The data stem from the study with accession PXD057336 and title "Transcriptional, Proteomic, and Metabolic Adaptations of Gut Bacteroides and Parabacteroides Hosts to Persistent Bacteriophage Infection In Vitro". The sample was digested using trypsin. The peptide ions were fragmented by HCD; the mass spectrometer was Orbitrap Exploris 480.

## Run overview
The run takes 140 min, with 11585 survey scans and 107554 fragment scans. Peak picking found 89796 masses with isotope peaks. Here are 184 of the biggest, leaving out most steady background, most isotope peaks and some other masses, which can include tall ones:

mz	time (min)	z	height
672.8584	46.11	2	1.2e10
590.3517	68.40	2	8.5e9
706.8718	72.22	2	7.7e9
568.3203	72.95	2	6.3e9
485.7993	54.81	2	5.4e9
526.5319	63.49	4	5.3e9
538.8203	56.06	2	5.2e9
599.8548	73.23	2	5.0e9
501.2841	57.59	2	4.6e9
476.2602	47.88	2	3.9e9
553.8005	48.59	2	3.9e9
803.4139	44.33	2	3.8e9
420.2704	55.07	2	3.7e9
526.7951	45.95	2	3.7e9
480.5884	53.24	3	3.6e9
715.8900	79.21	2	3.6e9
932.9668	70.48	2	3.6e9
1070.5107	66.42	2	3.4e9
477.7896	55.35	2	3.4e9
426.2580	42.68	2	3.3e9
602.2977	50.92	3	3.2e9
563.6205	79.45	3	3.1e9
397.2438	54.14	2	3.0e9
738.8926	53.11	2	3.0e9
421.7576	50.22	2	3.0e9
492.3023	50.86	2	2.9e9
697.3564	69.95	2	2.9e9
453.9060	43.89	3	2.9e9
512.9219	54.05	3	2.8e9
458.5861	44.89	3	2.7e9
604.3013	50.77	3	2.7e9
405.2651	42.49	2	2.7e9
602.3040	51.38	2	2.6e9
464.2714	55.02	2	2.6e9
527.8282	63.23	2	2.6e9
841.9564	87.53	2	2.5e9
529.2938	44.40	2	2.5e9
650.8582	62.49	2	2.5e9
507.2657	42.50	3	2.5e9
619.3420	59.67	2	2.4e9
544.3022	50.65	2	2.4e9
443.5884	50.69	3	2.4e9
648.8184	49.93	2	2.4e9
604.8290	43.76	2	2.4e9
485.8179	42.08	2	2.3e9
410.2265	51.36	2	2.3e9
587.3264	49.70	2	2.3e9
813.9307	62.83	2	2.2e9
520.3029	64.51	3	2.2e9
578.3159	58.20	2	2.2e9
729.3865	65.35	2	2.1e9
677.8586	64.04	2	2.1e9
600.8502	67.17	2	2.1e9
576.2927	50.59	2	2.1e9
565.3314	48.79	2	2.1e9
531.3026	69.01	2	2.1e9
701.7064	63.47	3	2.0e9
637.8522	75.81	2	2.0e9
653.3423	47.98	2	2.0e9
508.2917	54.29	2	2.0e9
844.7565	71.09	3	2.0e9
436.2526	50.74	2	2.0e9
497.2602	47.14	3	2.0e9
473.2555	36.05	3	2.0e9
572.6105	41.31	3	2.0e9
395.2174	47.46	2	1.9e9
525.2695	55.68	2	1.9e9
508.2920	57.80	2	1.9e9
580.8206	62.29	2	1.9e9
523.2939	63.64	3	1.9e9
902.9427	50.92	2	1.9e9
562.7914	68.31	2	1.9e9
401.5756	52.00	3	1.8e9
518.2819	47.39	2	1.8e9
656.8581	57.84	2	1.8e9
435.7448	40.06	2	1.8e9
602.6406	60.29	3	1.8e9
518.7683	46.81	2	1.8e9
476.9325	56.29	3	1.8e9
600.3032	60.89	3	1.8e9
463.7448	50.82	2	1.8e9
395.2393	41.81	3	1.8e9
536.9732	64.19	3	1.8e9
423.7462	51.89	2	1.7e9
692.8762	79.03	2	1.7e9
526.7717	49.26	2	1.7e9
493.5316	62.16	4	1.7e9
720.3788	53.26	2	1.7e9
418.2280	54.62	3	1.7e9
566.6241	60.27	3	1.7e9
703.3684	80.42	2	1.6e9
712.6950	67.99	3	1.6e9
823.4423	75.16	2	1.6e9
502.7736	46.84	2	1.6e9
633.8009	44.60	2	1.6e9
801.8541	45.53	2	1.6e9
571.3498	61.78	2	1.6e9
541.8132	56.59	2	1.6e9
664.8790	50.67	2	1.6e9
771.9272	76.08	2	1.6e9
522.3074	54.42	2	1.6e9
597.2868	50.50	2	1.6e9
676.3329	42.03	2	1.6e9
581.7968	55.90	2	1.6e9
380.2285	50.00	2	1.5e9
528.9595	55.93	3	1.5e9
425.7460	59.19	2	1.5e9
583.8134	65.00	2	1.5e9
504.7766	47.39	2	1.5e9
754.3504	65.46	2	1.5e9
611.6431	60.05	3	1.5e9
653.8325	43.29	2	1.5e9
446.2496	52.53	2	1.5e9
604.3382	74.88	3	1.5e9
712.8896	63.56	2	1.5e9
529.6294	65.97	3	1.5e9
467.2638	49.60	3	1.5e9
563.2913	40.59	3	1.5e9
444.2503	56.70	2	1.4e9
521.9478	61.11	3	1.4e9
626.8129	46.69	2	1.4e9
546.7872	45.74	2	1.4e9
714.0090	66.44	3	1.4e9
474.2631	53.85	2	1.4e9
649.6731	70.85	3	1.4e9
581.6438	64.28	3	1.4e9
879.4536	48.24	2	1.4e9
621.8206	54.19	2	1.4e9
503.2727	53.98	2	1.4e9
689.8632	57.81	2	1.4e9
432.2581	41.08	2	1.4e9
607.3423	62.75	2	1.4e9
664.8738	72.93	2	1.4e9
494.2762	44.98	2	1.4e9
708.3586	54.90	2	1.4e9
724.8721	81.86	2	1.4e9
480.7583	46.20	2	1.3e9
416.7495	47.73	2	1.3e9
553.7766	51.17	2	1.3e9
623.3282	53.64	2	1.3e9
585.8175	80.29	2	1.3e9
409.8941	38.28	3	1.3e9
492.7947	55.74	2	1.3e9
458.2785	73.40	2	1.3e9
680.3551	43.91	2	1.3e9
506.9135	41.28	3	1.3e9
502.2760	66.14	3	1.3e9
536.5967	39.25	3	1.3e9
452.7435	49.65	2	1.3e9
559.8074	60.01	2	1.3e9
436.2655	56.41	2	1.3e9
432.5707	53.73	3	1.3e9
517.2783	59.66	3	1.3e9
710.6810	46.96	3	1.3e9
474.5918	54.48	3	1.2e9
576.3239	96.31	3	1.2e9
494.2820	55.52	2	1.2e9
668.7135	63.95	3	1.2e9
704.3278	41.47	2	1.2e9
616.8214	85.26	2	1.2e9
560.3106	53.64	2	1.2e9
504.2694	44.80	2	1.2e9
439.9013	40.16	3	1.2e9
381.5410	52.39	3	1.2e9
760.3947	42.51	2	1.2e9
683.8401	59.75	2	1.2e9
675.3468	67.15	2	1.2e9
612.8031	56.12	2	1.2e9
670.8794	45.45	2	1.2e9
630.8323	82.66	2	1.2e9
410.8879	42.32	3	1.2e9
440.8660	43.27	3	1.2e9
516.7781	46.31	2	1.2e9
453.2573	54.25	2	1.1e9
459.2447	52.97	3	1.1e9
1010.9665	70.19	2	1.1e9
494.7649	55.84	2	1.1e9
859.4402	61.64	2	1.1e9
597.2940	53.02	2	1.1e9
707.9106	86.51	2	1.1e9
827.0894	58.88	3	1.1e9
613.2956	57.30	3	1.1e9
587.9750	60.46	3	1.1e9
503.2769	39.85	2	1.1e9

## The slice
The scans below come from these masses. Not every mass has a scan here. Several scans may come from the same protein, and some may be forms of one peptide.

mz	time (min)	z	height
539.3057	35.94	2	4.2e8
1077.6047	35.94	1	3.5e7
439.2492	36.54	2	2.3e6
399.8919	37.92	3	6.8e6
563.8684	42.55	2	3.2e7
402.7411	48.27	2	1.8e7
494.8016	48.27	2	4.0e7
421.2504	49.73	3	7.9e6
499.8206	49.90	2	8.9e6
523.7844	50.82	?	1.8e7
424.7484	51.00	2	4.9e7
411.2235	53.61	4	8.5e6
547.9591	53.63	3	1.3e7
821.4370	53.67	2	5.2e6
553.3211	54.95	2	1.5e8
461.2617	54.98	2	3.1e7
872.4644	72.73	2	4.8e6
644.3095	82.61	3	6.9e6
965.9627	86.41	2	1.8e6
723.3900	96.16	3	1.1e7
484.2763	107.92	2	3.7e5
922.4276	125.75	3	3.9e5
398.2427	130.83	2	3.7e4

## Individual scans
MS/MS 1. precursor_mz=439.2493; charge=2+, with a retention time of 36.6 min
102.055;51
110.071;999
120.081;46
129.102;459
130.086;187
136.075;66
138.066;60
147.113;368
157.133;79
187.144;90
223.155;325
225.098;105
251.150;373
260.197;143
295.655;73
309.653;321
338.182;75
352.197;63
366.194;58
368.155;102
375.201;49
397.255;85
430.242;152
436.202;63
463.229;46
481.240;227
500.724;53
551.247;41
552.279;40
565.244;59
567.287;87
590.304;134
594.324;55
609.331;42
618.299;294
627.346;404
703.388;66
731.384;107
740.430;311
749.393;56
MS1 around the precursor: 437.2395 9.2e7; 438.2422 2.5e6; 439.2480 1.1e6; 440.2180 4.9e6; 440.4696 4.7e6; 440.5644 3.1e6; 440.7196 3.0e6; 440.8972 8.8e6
Marked peaks:
110.071	imm H
129.102	y1-H2O
627.346	y5
251.150	b2
147.113	y1
223.155	a2
309.653	b5(2+)
740.430	y6
618.299	b5
481.240	b4
130.086	y1-NH3
430.242	p-H2O(2+)
260.197	y2
590.304	a5
731.384	b6
368.155	int. TEH
397.255	y3
703.388	a6
352.197	b3
366.194	b6(2+)
102.055	imm E
463.229	b4-H2O
609.331	y5-H2O
First choice: HLTEHLK
Assignment confidence: 99%
Protein: Small ribosomal subunit protein uS15 (rpsO, A0A139L164, Bacteroides intestinalis)

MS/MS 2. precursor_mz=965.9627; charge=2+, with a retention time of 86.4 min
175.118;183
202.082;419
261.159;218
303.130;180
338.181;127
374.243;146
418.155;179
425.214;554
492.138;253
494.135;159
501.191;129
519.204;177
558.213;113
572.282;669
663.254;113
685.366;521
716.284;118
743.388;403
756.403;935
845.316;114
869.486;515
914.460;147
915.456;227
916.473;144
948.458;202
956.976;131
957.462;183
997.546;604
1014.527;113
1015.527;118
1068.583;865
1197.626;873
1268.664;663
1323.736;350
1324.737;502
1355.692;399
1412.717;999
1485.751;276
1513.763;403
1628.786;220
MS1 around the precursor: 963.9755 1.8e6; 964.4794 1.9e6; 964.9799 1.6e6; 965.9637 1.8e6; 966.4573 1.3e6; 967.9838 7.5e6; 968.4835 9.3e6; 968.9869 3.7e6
Marked peaks:
1412.717	y13
756.403	y6
1197.626	y10
1068.583	y9
572.282	y4
1268.664	y11
997.546	y8
425.214	y3
685.366	y5
869.486	y7
202.082	b2
1513.763	y14
1355.692	y12
1628.786	y15
261.159	int. LF
175.118	y1
303.130	b3
418.155	b4
519.204	b5
501.191	b5-H2O
338.181	y2
716.284	b8-H2O
558.213	b6-H2O
663.254	b7
First choice: SNTDTGSAEAQIALFSYR
Assignment confidence: 99%
Protein: Small ribosomal subunit protein uS15 (rpsO, A0A139L164, Bacteroides intestinalis)

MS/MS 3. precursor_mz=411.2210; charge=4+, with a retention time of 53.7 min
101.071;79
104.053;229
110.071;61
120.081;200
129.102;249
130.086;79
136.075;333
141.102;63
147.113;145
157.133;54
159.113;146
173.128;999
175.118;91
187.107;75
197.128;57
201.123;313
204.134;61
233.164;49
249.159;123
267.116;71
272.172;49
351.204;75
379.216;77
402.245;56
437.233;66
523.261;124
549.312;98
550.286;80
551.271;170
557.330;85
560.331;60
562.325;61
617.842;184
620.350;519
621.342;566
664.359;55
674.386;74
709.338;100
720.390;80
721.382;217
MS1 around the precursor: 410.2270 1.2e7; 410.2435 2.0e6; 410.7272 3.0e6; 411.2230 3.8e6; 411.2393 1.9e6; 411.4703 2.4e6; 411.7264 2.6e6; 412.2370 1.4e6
Marked peaks:
136.075	imm Y
129.102	y1-H2O
104.053	imm M
721.382	y6
120.081	imm F
617.842	y11(2+)
147.113	y1
101.071	imm Q
130.086	y1-NH3
351.204	y3
187.107	y2-NH3
674.386	y12(2+)
267.116	a2
204.134	y2
560.331	y10(2+)
First choice: MYLDAAKKQEIFGK
Assignment confidence: 99%
Protein: Small ribosomal subunit protein uS15 (rpsO, A0A139L164, Bacteroides intestinalis)

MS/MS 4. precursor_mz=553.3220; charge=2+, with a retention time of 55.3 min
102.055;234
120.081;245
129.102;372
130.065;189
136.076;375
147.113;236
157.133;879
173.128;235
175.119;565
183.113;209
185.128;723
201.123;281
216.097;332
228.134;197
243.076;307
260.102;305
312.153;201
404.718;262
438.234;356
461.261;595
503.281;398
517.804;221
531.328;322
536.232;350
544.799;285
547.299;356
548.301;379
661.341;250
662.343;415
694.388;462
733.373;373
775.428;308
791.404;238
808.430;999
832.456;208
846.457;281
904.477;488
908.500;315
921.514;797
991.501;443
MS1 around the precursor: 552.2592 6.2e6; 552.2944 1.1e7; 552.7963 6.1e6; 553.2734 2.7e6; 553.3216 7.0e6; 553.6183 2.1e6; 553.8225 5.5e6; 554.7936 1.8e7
Marked peaks:
808.430	y6
157.133	a2
921.514	y7
185.128	b2
461.261	y7(2+)
175.119	y1
694.388	y5
136.076	imm Y
531.328	y4
404.718	y6(2+)
791.404	y6-NH3
517.804	y8(2+)
228.134	int. LN
First choice: ALLNYLKDR
Assignment confidence: 99%
Protein: Small ribosomal subunit protein uS15 (rpsO, A0A139L164, Bacteroides intestinalis)

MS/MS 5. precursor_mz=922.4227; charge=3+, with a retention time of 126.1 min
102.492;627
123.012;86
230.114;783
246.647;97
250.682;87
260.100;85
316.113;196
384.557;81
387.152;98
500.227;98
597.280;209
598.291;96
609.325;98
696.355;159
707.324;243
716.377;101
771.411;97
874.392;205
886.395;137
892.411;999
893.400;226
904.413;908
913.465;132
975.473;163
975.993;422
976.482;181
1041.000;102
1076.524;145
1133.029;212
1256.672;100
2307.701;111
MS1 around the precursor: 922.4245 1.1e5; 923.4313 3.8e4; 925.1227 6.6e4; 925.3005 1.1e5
Marked peaks: none made
First choice: unknown

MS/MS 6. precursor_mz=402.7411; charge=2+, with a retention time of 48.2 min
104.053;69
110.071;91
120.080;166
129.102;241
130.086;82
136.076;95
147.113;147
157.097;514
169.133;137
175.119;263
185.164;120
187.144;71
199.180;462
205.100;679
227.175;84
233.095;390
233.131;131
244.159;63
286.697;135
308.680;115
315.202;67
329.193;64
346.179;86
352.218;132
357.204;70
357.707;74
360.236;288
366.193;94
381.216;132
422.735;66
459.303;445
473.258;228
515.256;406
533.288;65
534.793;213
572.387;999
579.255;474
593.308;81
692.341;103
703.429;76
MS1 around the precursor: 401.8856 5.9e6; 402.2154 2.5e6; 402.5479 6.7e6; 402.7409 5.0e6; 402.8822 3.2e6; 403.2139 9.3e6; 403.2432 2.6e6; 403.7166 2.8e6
Marked peaks:
572.387	y5
205.100	a2
157.097	int. VG
459.303	y4
233.095	b2
360.236	y3
175.119	y1
129.102	int. VG-CO
286.697	y5(2+)
352.218	y6(2+)
346.179	b3
703.429	y6
104.053	imm M
First choice: TMLVGKR
Assignment confidence: 98%
Protein: Small ribosomal subunit protein uS15 (rpsO, A0A139L164, Bacteroides intestinalis)

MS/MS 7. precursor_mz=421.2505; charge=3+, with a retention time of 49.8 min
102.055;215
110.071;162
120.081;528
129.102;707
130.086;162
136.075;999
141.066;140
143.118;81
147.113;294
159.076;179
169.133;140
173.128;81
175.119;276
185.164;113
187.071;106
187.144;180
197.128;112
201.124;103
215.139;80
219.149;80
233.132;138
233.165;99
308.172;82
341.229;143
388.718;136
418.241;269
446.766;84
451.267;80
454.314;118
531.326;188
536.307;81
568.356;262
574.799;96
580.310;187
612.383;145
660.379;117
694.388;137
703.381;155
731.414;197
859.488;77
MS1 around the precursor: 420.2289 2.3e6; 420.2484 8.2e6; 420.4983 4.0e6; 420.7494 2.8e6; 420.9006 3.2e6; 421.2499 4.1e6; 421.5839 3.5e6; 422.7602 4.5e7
Compared with scan 4, this peptide measures about 156.10 Da heavier. Recurring here: that scan's y1, y4 and y5. Moved by the same mass: scan 4's b2 to 341.229 (b3 here).
Marked peaks:
136.075	imm Y
175.119	y1
418.241	y3
568.356	b5
731.414	b6
531.326	y4
341.229	b3
694.388	y5
454.314	b4
219.149	b4-NH3(2+)
First choice: RALLNYLKDR
Assignment confidence: 99%
Protein: Small ribosomal subunit protein uS15 (rpsO, A0A139L164, Bacteroides intestinalis)

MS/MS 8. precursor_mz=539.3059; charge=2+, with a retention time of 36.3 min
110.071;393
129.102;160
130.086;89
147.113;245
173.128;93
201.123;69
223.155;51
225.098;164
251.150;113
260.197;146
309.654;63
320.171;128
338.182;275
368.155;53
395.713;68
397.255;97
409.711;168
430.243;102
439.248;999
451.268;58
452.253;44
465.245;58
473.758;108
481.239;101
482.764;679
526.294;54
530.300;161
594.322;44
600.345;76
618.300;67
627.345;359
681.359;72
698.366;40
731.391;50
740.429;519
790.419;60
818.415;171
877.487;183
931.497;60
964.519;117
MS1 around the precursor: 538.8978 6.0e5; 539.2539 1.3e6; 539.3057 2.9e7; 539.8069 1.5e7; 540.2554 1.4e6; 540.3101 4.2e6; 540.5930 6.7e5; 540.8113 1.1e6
Compared with scan 1, the neutral mass is about 200.11 Da heavier. Recurring here: scan 1's y1, y2, y3, y5 and y6. Shifted by that mass, divided by the ion's charge: scan 1's b2 to 451.268 (b4 here), b4 to 681.359 (b6 here), b5 to 818.415 (b7 here), b5(2+) to 409.711 (b7(2+) here), b6 to 931.497 (b8 here).
Marked peaks:
439.248	y7(2+)
482.764	y8(2+)
740.429	y6
110.071	imm H
627.345	y5
338.182	b3
147.113	y1
877.487	y7
818.415	b7
409.711	b7(2+)
225.098	int. SH
530.300	p-H2O(2+)
129.102	y1-H2O
260.197	y2
320.171	b3-H2O
964.519	y8
251.150	int. HL
473.758	y8-H2O(2+)
430.243	y7-H2O(2+)
481.239	int. HLTE
397.255	y3
173.128	a2
130.086	y1-NH3
681.359	b6
201.123	b2
790.419	a7
931.497	b8
451.268	b4
526.294	y4
368.155	int. TEH
223.155	int. HL-CO
First choice: ISHLTEHLK
Assignment confidence: 99%
Protein: Small ribosomal subunit protein uS15 (rpsO, A0A139L164, Bacteroides intestinalis)

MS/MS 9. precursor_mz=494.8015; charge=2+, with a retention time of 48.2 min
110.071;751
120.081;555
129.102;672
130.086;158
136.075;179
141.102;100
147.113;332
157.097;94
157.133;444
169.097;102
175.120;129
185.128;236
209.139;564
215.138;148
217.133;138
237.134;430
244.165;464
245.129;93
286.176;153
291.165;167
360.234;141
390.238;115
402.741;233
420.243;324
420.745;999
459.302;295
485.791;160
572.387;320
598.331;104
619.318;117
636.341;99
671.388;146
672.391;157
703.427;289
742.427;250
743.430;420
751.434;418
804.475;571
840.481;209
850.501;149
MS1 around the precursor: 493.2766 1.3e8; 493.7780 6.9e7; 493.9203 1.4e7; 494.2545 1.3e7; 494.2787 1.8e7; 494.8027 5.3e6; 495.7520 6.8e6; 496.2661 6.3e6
Against scan 6, the neutral mass is about 184.12 Da heavier. The two peak together, so the shorter may have broken off the longer in the ion source. The peaks in common include scan 6's y1, y3, y4, y5 and y6.
Marked peaks:
804.475	y7
157.133	a2
572.387	y5
459.302	y4
703.427	y6
185.128	b2
402.741	y7(2+)
485.791	p-H2O(2+)
286.176	b3
360.234	y3
175.120	y1
First choice: ALTMLVGKR
Assignment confidence: 99%
Protein: Small ribosomal subunit protein uS15 (rpsO, A0A139L164, Bacteroides intestinalis)

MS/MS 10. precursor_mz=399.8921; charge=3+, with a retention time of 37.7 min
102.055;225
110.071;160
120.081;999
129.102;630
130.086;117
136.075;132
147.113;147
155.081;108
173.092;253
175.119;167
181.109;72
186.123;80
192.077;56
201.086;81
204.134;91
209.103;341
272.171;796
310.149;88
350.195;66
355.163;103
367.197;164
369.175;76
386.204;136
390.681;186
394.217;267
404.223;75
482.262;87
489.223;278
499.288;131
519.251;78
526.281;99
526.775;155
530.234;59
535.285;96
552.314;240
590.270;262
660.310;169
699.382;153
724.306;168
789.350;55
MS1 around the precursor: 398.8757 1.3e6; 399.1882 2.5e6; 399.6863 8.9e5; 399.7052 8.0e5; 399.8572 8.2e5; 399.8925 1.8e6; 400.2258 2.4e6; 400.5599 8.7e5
Marked peaks:
120.081	b2-H2O(2+)
129.102	y1-H2O
394.217	p-NH3(3+)
552.314	y5
102.055	imm E
367.197	y3
526.775	y9-NH3(2+)
699.382	y6
147.113	y1
386.204	b3
136.075	imm Y
499.288	b4
130.086	y1-NH3
526.281	b9(2+)
535.285	y9(2+)
204.134	y2
482.262	b4-NH3
186.123	y2-H2O
369.175	b3-NH3
350.195	y6(2+)
First choice: KQEIFGKYGK
Assignment confidence: 99%
Protein: Small ribosomal subunit protein uS15 (rpsO, A0A139L164, Bacteroides intestinalis)

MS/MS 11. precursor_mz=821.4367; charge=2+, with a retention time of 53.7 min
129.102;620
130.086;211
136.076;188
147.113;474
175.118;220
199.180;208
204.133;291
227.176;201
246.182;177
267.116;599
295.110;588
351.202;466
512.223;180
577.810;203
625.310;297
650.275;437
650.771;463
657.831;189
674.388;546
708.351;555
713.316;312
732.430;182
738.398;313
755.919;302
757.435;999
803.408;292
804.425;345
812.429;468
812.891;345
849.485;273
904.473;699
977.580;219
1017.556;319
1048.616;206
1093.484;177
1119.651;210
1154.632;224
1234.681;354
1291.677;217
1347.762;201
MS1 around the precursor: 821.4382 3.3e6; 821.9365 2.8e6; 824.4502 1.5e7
Same neutral mass as scan 3, in a different charge state and at about the same time. Shared peaks include scan 3's y1, y2, y3 and y12(2+).
Marked peaks:
129.102	y1-H2O
267.116	a2
295.110	b2
674.388	y12(2+)
147.113	y1
812.429	p-H2O(2+)
351.202	y3
1234.681	y11
755.919	y13(2+)
204.133	y2
849.485	y7
977.580	y8
1291.677	b11
130.086	y1-NH3
1119.651	y10
1048.616	y9
1347.762	y12
136.076	imm Y
First choice: MYLDAAKKQEIFGK
Assignment confidence: 99%
Protein: Small ribosomal subunit protein uS15 (rpsO, A0A139L164, Bacteroides intestinalis)

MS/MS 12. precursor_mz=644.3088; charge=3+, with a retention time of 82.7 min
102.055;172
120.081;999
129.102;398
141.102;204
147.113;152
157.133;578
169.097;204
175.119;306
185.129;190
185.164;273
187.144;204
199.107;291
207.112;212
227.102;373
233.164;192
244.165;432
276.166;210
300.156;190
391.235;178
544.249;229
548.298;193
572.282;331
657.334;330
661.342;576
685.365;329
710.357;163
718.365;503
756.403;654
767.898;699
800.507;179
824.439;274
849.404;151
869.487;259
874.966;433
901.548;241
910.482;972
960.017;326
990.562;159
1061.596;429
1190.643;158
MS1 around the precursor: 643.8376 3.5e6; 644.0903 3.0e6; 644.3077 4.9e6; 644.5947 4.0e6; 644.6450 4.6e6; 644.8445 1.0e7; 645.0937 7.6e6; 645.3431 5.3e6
Same neutral mass as scan 2, at another charge, but 4 min earlier. Recurring here: scan 2's y1, y4, y5, y6 and y7.
Marked peaks:
120.081	imm F
756.403	y6
572.282	y4
685.365	y5
175.119	y1
869.487	y7
102.055	imm E
First choice: SNTDTGSAEAQIALFSYR
Assignment confidence: 90%
Protein: Small ribosomal subunit protein uS15 (rpsO, A0A139L164, Bacteroides intestinalis)

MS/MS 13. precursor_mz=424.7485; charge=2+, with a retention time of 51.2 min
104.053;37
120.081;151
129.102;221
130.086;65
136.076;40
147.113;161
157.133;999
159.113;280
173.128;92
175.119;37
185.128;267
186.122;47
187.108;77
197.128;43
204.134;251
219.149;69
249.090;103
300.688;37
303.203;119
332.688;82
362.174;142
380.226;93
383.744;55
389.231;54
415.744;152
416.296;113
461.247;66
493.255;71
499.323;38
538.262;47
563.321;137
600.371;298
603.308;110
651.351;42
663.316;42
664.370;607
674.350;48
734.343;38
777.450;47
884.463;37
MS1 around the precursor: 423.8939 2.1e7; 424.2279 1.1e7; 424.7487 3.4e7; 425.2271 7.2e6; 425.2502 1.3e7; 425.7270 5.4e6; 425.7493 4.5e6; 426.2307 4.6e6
Relative to scan 9, the neutral mass is about 140.11 Da lighter. Shared peaks include scan 9's b2. Moved by the same mass, divided by the ion's charge: scan 9's y6 to 563.321 (y5 here), y7 to 664.370 (y6 here), y7(2+) to 332.688 (y6(2+) here).
Marked peaks:
157.133	a2
664.370	y6
600.371	y6-CH4SO
185.128	b2
204.134	y2
129.102	y1-H2O
147.113	y1
415.744	p-H2O(2+)
362.174	int. LTM[+15.9949]
563.321	y5
303.203	y3
249.090	int. TM[+15.9949]
380.226	y7-H2O(2+)
332.688	y6(2+)
187.108	y2-NH3
130.086	y1-NH3
389.231	y7(2+)
777.450	y7
186.122	y2-H2O
499.323	y5-CH4SO
300.688	y6-CH4SO(2+)
104.053	imm M
First choice: ALTM[+15.9949]LVGK
Assignment confidence: 99%
Protein: Small ribosomal subunit protein uS15 (rpsO, A0A139L164, Bacteroides intestinalis)

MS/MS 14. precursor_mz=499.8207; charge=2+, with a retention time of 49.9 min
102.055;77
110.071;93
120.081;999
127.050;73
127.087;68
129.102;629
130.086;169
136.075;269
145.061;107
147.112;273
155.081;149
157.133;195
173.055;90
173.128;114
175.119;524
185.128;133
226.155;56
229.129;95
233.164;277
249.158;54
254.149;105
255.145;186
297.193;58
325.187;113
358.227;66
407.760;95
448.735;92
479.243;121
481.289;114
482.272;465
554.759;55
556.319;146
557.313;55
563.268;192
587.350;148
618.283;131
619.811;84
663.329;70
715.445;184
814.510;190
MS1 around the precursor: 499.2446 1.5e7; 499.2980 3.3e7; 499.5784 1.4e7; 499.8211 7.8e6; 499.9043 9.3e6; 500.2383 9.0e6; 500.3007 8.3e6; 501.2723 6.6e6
Marked peaks:
129.102	y1-H2O
147.112	y1
157.133	a2
814.510	y7
715.445	y6
130.086	y1-NH3
587.350	y5
185.128	b2
407.760	y7(2+)
358.227	y6(2+)
First choice: AIVKLQQAK
Assignment confidence: 70%
Other possibilities: AIVKELGLR [10%]

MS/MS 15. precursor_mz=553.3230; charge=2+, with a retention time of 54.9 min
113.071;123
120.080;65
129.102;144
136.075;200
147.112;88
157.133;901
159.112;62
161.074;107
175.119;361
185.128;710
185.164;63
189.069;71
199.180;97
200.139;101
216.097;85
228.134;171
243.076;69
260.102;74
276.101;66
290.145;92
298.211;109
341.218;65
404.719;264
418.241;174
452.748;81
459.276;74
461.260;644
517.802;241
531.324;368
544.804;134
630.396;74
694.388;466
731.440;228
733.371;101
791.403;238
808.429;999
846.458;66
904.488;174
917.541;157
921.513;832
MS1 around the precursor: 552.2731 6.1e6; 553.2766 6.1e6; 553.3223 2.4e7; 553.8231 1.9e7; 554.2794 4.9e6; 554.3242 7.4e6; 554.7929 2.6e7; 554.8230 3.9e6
The same precursor as scan 4 and at about the same time. Shared peaks include scan 4's y1, y4, y5, y6, y6(2+), y7, y7(2+) and y8(2+).
Marked peaks:
808.429	y6
157.133	a2
921.513	y7
185.128	b2
461.260	y7(2+)
694.388	y5
531.324	y4
175.119	y1
404.719	y6(2+)
517.802	y8(2+)
791.403	y6-NH3
136.075	imm Y
418.241	y3
904.488	y7-NH3
228.134	int. LN
544.804	p-NH3(2+)
298.211	b3
200.139	int. LN-CO
290.145	y2
452.748	y7-NH3(2+)
341.218	int. LLN
First choice: ALLNYLKDR
Assignment confidence: 99%
Protein: Small ribosomal subunit protein uS15 (rpsO, A0A139L164, Bacteroides intestinalis)
Likely also present: GMSVTDVLKR (2+, m/z 553.30): b2 189.069, b3 276.101, y5 630.396, y6 731.440, y8 917.541

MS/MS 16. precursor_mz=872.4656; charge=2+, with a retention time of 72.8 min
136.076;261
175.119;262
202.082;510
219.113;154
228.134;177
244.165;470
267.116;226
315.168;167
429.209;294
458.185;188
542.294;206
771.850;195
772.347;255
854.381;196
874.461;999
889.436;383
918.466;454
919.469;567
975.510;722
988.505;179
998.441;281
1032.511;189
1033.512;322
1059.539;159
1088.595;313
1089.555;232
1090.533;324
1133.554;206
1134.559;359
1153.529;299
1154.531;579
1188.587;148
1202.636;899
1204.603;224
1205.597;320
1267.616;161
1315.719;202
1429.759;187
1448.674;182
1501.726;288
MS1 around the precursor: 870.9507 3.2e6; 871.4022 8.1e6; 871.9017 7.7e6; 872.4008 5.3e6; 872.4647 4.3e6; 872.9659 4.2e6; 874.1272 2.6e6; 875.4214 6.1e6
Marked peaks:
874.461	y8
1202.636	y11
975.510	y9
202.082	b2
1088.595	y10
429.209	b4
175.119	y1
542.294	b5
1315.719	y12
1429.759	y13
315.168	b3
First choice: SNININLTPTTEASIR
Assignment confidence: 99%
Protein: TonB-dependent receptor (DWX27_11935, A0AAQ0LNI3, Bacteroides intestinalis)

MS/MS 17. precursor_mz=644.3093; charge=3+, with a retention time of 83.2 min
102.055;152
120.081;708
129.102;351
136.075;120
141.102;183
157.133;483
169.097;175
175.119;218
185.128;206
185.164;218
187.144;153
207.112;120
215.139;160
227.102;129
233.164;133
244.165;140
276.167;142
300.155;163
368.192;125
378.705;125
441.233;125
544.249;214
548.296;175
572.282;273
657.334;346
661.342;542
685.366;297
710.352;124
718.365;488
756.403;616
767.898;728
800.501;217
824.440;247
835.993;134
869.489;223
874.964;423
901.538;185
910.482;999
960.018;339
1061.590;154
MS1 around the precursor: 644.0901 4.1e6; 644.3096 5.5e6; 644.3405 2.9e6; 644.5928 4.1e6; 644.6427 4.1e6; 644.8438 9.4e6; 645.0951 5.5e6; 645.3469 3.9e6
The same precursor as scan 12 and at about the same time. Shared peaks include that scan's y1, y4, y5, y6 and y7.
Marked peaks:
120.081	imm F
756.403	y6
685.366	y5
572.282	y4
869.489	y7
175.119	y1
102.055	imm E
378.705	y6(2+)
136.075	imm Y
First choice: SNTDTGSAEAQIALFSYR
Assignment confidence: 90%
Protein: Small ribosomal subunit protein uS15 (rpsO, A0A139L164, Bacteroides intestinalis)

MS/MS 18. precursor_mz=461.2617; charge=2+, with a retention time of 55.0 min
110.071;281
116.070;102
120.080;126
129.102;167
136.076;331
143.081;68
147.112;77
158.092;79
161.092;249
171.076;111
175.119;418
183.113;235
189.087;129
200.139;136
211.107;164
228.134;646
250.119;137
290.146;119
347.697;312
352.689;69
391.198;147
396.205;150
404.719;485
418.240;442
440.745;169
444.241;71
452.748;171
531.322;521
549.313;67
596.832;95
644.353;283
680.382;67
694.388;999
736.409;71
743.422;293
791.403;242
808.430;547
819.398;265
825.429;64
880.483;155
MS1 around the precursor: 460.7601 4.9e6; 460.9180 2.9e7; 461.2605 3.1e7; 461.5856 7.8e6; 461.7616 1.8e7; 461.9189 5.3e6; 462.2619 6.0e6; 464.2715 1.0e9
Against scan 4, the neutral mass is about 184.12 Da lighter. Recurring here: that scan's y1, y4, y5, y6 and y6(2+).
Marked peaks:
694.388	y5
228.134	b2
808.430	y6
531.322	y4
404.719	y6(2+)
418.240	y3
175.119	y1
136.076	imm Y
347.697	y5(2+)
791.403	y6-NH3
452.748	p-NH3(2+)
211.107	b2-NH3
396.205	y6-NH3(2+)
391.198	b3
200.139	a2
290.146	y2
158.092	y1-NH3
First choice: LNYLKDR
Assignment confidence: 99%
Protein: Small ribosomal subunit protein uS15 (rpsO, A0A139L164, Bacteroides intestinalis)

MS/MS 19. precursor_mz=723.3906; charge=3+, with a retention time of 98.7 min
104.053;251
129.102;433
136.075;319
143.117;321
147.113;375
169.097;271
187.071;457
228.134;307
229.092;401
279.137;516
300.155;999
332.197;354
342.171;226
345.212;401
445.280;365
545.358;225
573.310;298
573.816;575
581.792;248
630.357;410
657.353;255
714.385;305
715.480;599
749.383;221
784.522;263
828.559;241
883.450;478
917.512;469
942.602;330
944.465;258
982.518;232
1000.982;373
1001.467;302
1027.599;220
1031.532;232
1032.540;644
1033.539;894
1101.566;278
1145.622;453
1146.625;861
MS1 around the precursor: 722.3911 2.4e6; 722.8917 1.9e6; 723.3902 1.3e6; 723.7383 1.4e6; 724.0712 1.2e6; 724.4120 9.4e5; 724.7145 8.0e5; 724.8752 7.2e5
Marked peaks: none made
First choice: no reliable match

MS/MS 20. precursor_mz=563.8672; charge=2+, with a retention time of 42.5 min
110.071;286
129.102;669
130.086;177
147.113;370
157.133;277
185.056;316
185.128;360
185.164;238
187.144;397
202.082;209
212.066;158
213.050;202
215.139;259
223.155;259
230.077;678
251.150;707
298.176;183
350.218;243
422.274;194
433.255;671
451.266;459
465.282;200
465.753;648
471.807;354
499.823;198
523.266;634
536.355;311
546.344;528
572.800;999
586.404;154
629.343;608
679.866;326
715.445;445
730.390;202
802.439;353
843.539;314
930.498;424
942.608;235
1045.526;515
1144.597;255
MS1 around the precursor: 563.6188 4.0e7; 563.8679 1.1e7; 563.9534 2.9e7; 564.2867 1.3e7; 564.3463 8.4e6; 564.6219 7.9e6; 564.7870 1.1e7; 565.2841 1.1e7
Marked peaks:
129.102	y1-H2O
715.445	y6
147.113	y1
185.128	b2
471.807	y8(2+)
843.539	y7
157.133	a2
942.608	y8
422.274	y7(2+)
130.086	y1-NH3
586.404	y5
First choice: AIVKELGLRK
Assignment confidence: 99%
Protein: a variant or close relative of Small ribosomal subunit protein uS15 (rpsO, A0A139L164, Bacteroides intestinalis)

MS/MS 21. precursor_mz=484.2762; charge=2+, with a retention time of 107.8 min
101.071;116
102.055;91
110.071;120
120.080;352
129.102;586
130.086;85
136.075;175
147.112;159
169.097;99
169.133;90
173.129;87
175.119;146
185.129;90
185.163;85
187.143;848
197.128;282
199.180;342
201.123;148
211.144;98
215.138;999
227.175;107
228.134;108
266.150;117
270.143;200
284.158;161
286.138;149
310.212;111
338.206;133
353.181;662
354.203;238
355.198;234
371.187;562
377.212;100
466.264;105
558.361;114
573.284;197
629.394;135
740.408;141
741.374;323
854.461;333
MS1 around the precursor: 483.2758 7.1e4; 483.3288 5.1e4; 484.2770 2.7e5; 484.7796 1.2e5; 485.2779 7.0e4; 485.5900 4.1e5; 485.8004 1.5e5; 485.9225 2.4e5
Marked peaks:
129.102	y1-H2O
371.187	y7(2+)
199.180	a2
854.461	y8
741.374	y7
147.112	y1
286.138	int. IDG
227.175	b2
130.086	y1-NH3
First choice: LIDGLPDPK
Assignment confidence: 90%
Protein: TonB-dependent receptor (DW712_02865, A0A414LJ55, Bacteroides intestinalis)

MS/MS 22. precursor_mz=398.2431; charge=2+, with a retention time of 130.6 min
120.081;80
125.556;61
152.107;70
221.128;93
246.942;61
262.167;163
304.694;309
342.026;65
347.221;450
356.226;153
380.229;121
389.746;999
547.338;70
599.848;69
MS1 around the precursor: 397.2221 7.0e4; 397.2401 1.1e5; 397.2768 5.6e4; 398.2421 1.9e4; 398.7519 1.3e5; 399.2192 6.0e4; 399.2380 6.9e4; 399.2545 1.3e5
Marked peaks:
356.226	b4
First choice: AKGVGVHK
Assignment confidence: 40%
Protein: ABC transporter, permease protein (BT_0695, Q8A9X0, Bacteroides thetaiotaomicron), if the peptide is right

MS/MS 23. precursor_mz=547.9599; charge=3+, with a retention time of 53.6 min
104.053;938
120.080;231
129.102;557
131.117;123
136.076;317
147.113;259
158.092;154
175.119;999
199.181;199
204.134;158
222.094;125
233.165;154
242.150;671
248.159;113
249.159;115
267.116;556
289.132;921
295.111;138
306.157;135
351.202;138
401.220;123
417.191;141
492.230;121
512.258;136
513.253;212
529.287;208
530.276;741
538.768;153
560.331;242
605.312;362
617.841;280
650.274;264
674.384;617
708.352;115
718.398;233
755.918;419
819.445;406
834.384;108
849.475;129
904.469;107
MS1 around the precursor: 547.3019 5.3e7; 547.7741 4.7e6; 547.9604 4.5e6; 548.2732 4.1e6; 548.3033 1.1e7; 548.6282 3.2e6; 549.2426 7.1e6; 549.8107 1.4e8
Same neutral mass as scan 11, in a different charge state and at about the same time. Shared peaks include that scan's b2, y1, y2, y3, y7, y12(2+) and y13(2+).
Marked peaks:
104.053	imm M
674.384	y12(2+)
129.102	y1-H2O
267.116	a2
755.918	y13(2+)
136.076	imm Y
617.841	y11(2+)
147.113	y1
560.331	y10(2+)
120.080	imm F
204.134	y2
351.202	y3
295.111	b2
849.475	y7
First choice: MYLDAAKKQEIFGK
Assignment confidence: 99%
Protein: Small ribosomal subunit protein uS15 (rpsO, A0A139L164, Bacteroides intestinalis)
Likely also present: GSMTLIDETK (2+, m/z 547.77): y2 248.159, y4 492.230, y5 605.312, y6 718.398, y7 819.445

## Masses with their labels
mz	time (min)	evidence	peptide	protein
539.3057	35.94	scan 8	ISHLTEHLK	rpsO
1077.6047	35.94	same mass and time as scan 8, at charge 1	ISHLTEHLK	rpsO
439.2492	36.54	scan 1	HLTEHLK	rpsO
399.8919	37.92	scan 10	KQEIFGKYGK	rpsO
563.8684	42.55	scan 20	AIVKELGLRK	a variant or close relative of rpsO
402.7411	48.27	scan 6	TMLVGKR	rpsO
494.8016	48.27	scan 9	ALTMLVGKR	rpsO
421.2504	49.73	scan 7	RALLNYLKDR	rpsO
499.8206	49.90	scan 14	AIVKLQQAK (uncertain)	-
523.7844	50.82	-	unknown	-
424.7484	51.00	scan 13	ALTM[+15.9949]LVGK	rpsO
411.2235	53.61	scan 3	MYLDAAKKQEIFGK	rpsO
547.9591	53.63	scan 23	MYLDAAKKQEIFGK	rpsO
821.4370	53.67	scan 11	MYLDAAKKQEIFGK	rpsO
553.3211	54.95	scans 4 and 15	ALLNYLKDR	rpsO
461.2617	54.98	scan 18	LNYLKDR	rpsO
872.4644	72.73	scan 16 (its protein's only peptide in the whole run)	SNININLTPTTEASIR	TonB-dependent receptor (A0AAQ0LNI3) (rests on one peptide)
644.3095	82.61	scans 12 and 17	SNTDTGSAEAQIALFSYR	rpsO
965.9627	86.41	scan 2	SNTDTGSAEAQIALFSYR	rpsO
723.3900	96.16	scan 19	unknown	-
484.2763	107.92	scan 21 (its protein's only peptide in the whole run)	LIDGLPDPK	TonB-dependent receptor (A0A414LJ55) (rests on one peptide)
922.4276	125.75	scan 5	unknown	-
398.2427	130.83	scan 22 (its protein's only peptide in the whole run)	AKGVGVHK (only a guess)	ABC transporter, permease protein (Q8A9X0), if the peptide is right (rests on one peptide)

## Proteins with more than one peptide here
- Scans 1, 2, 3, 4, 6, 7, 8, 9, 10, 11, 12, 13, 15, 17, 18, 20 and 23: 12 peptides of Small ribosomal subunit protein uS15 (rpsO, A0A139L164, Bacteroides intestinalis) or of its close relatives.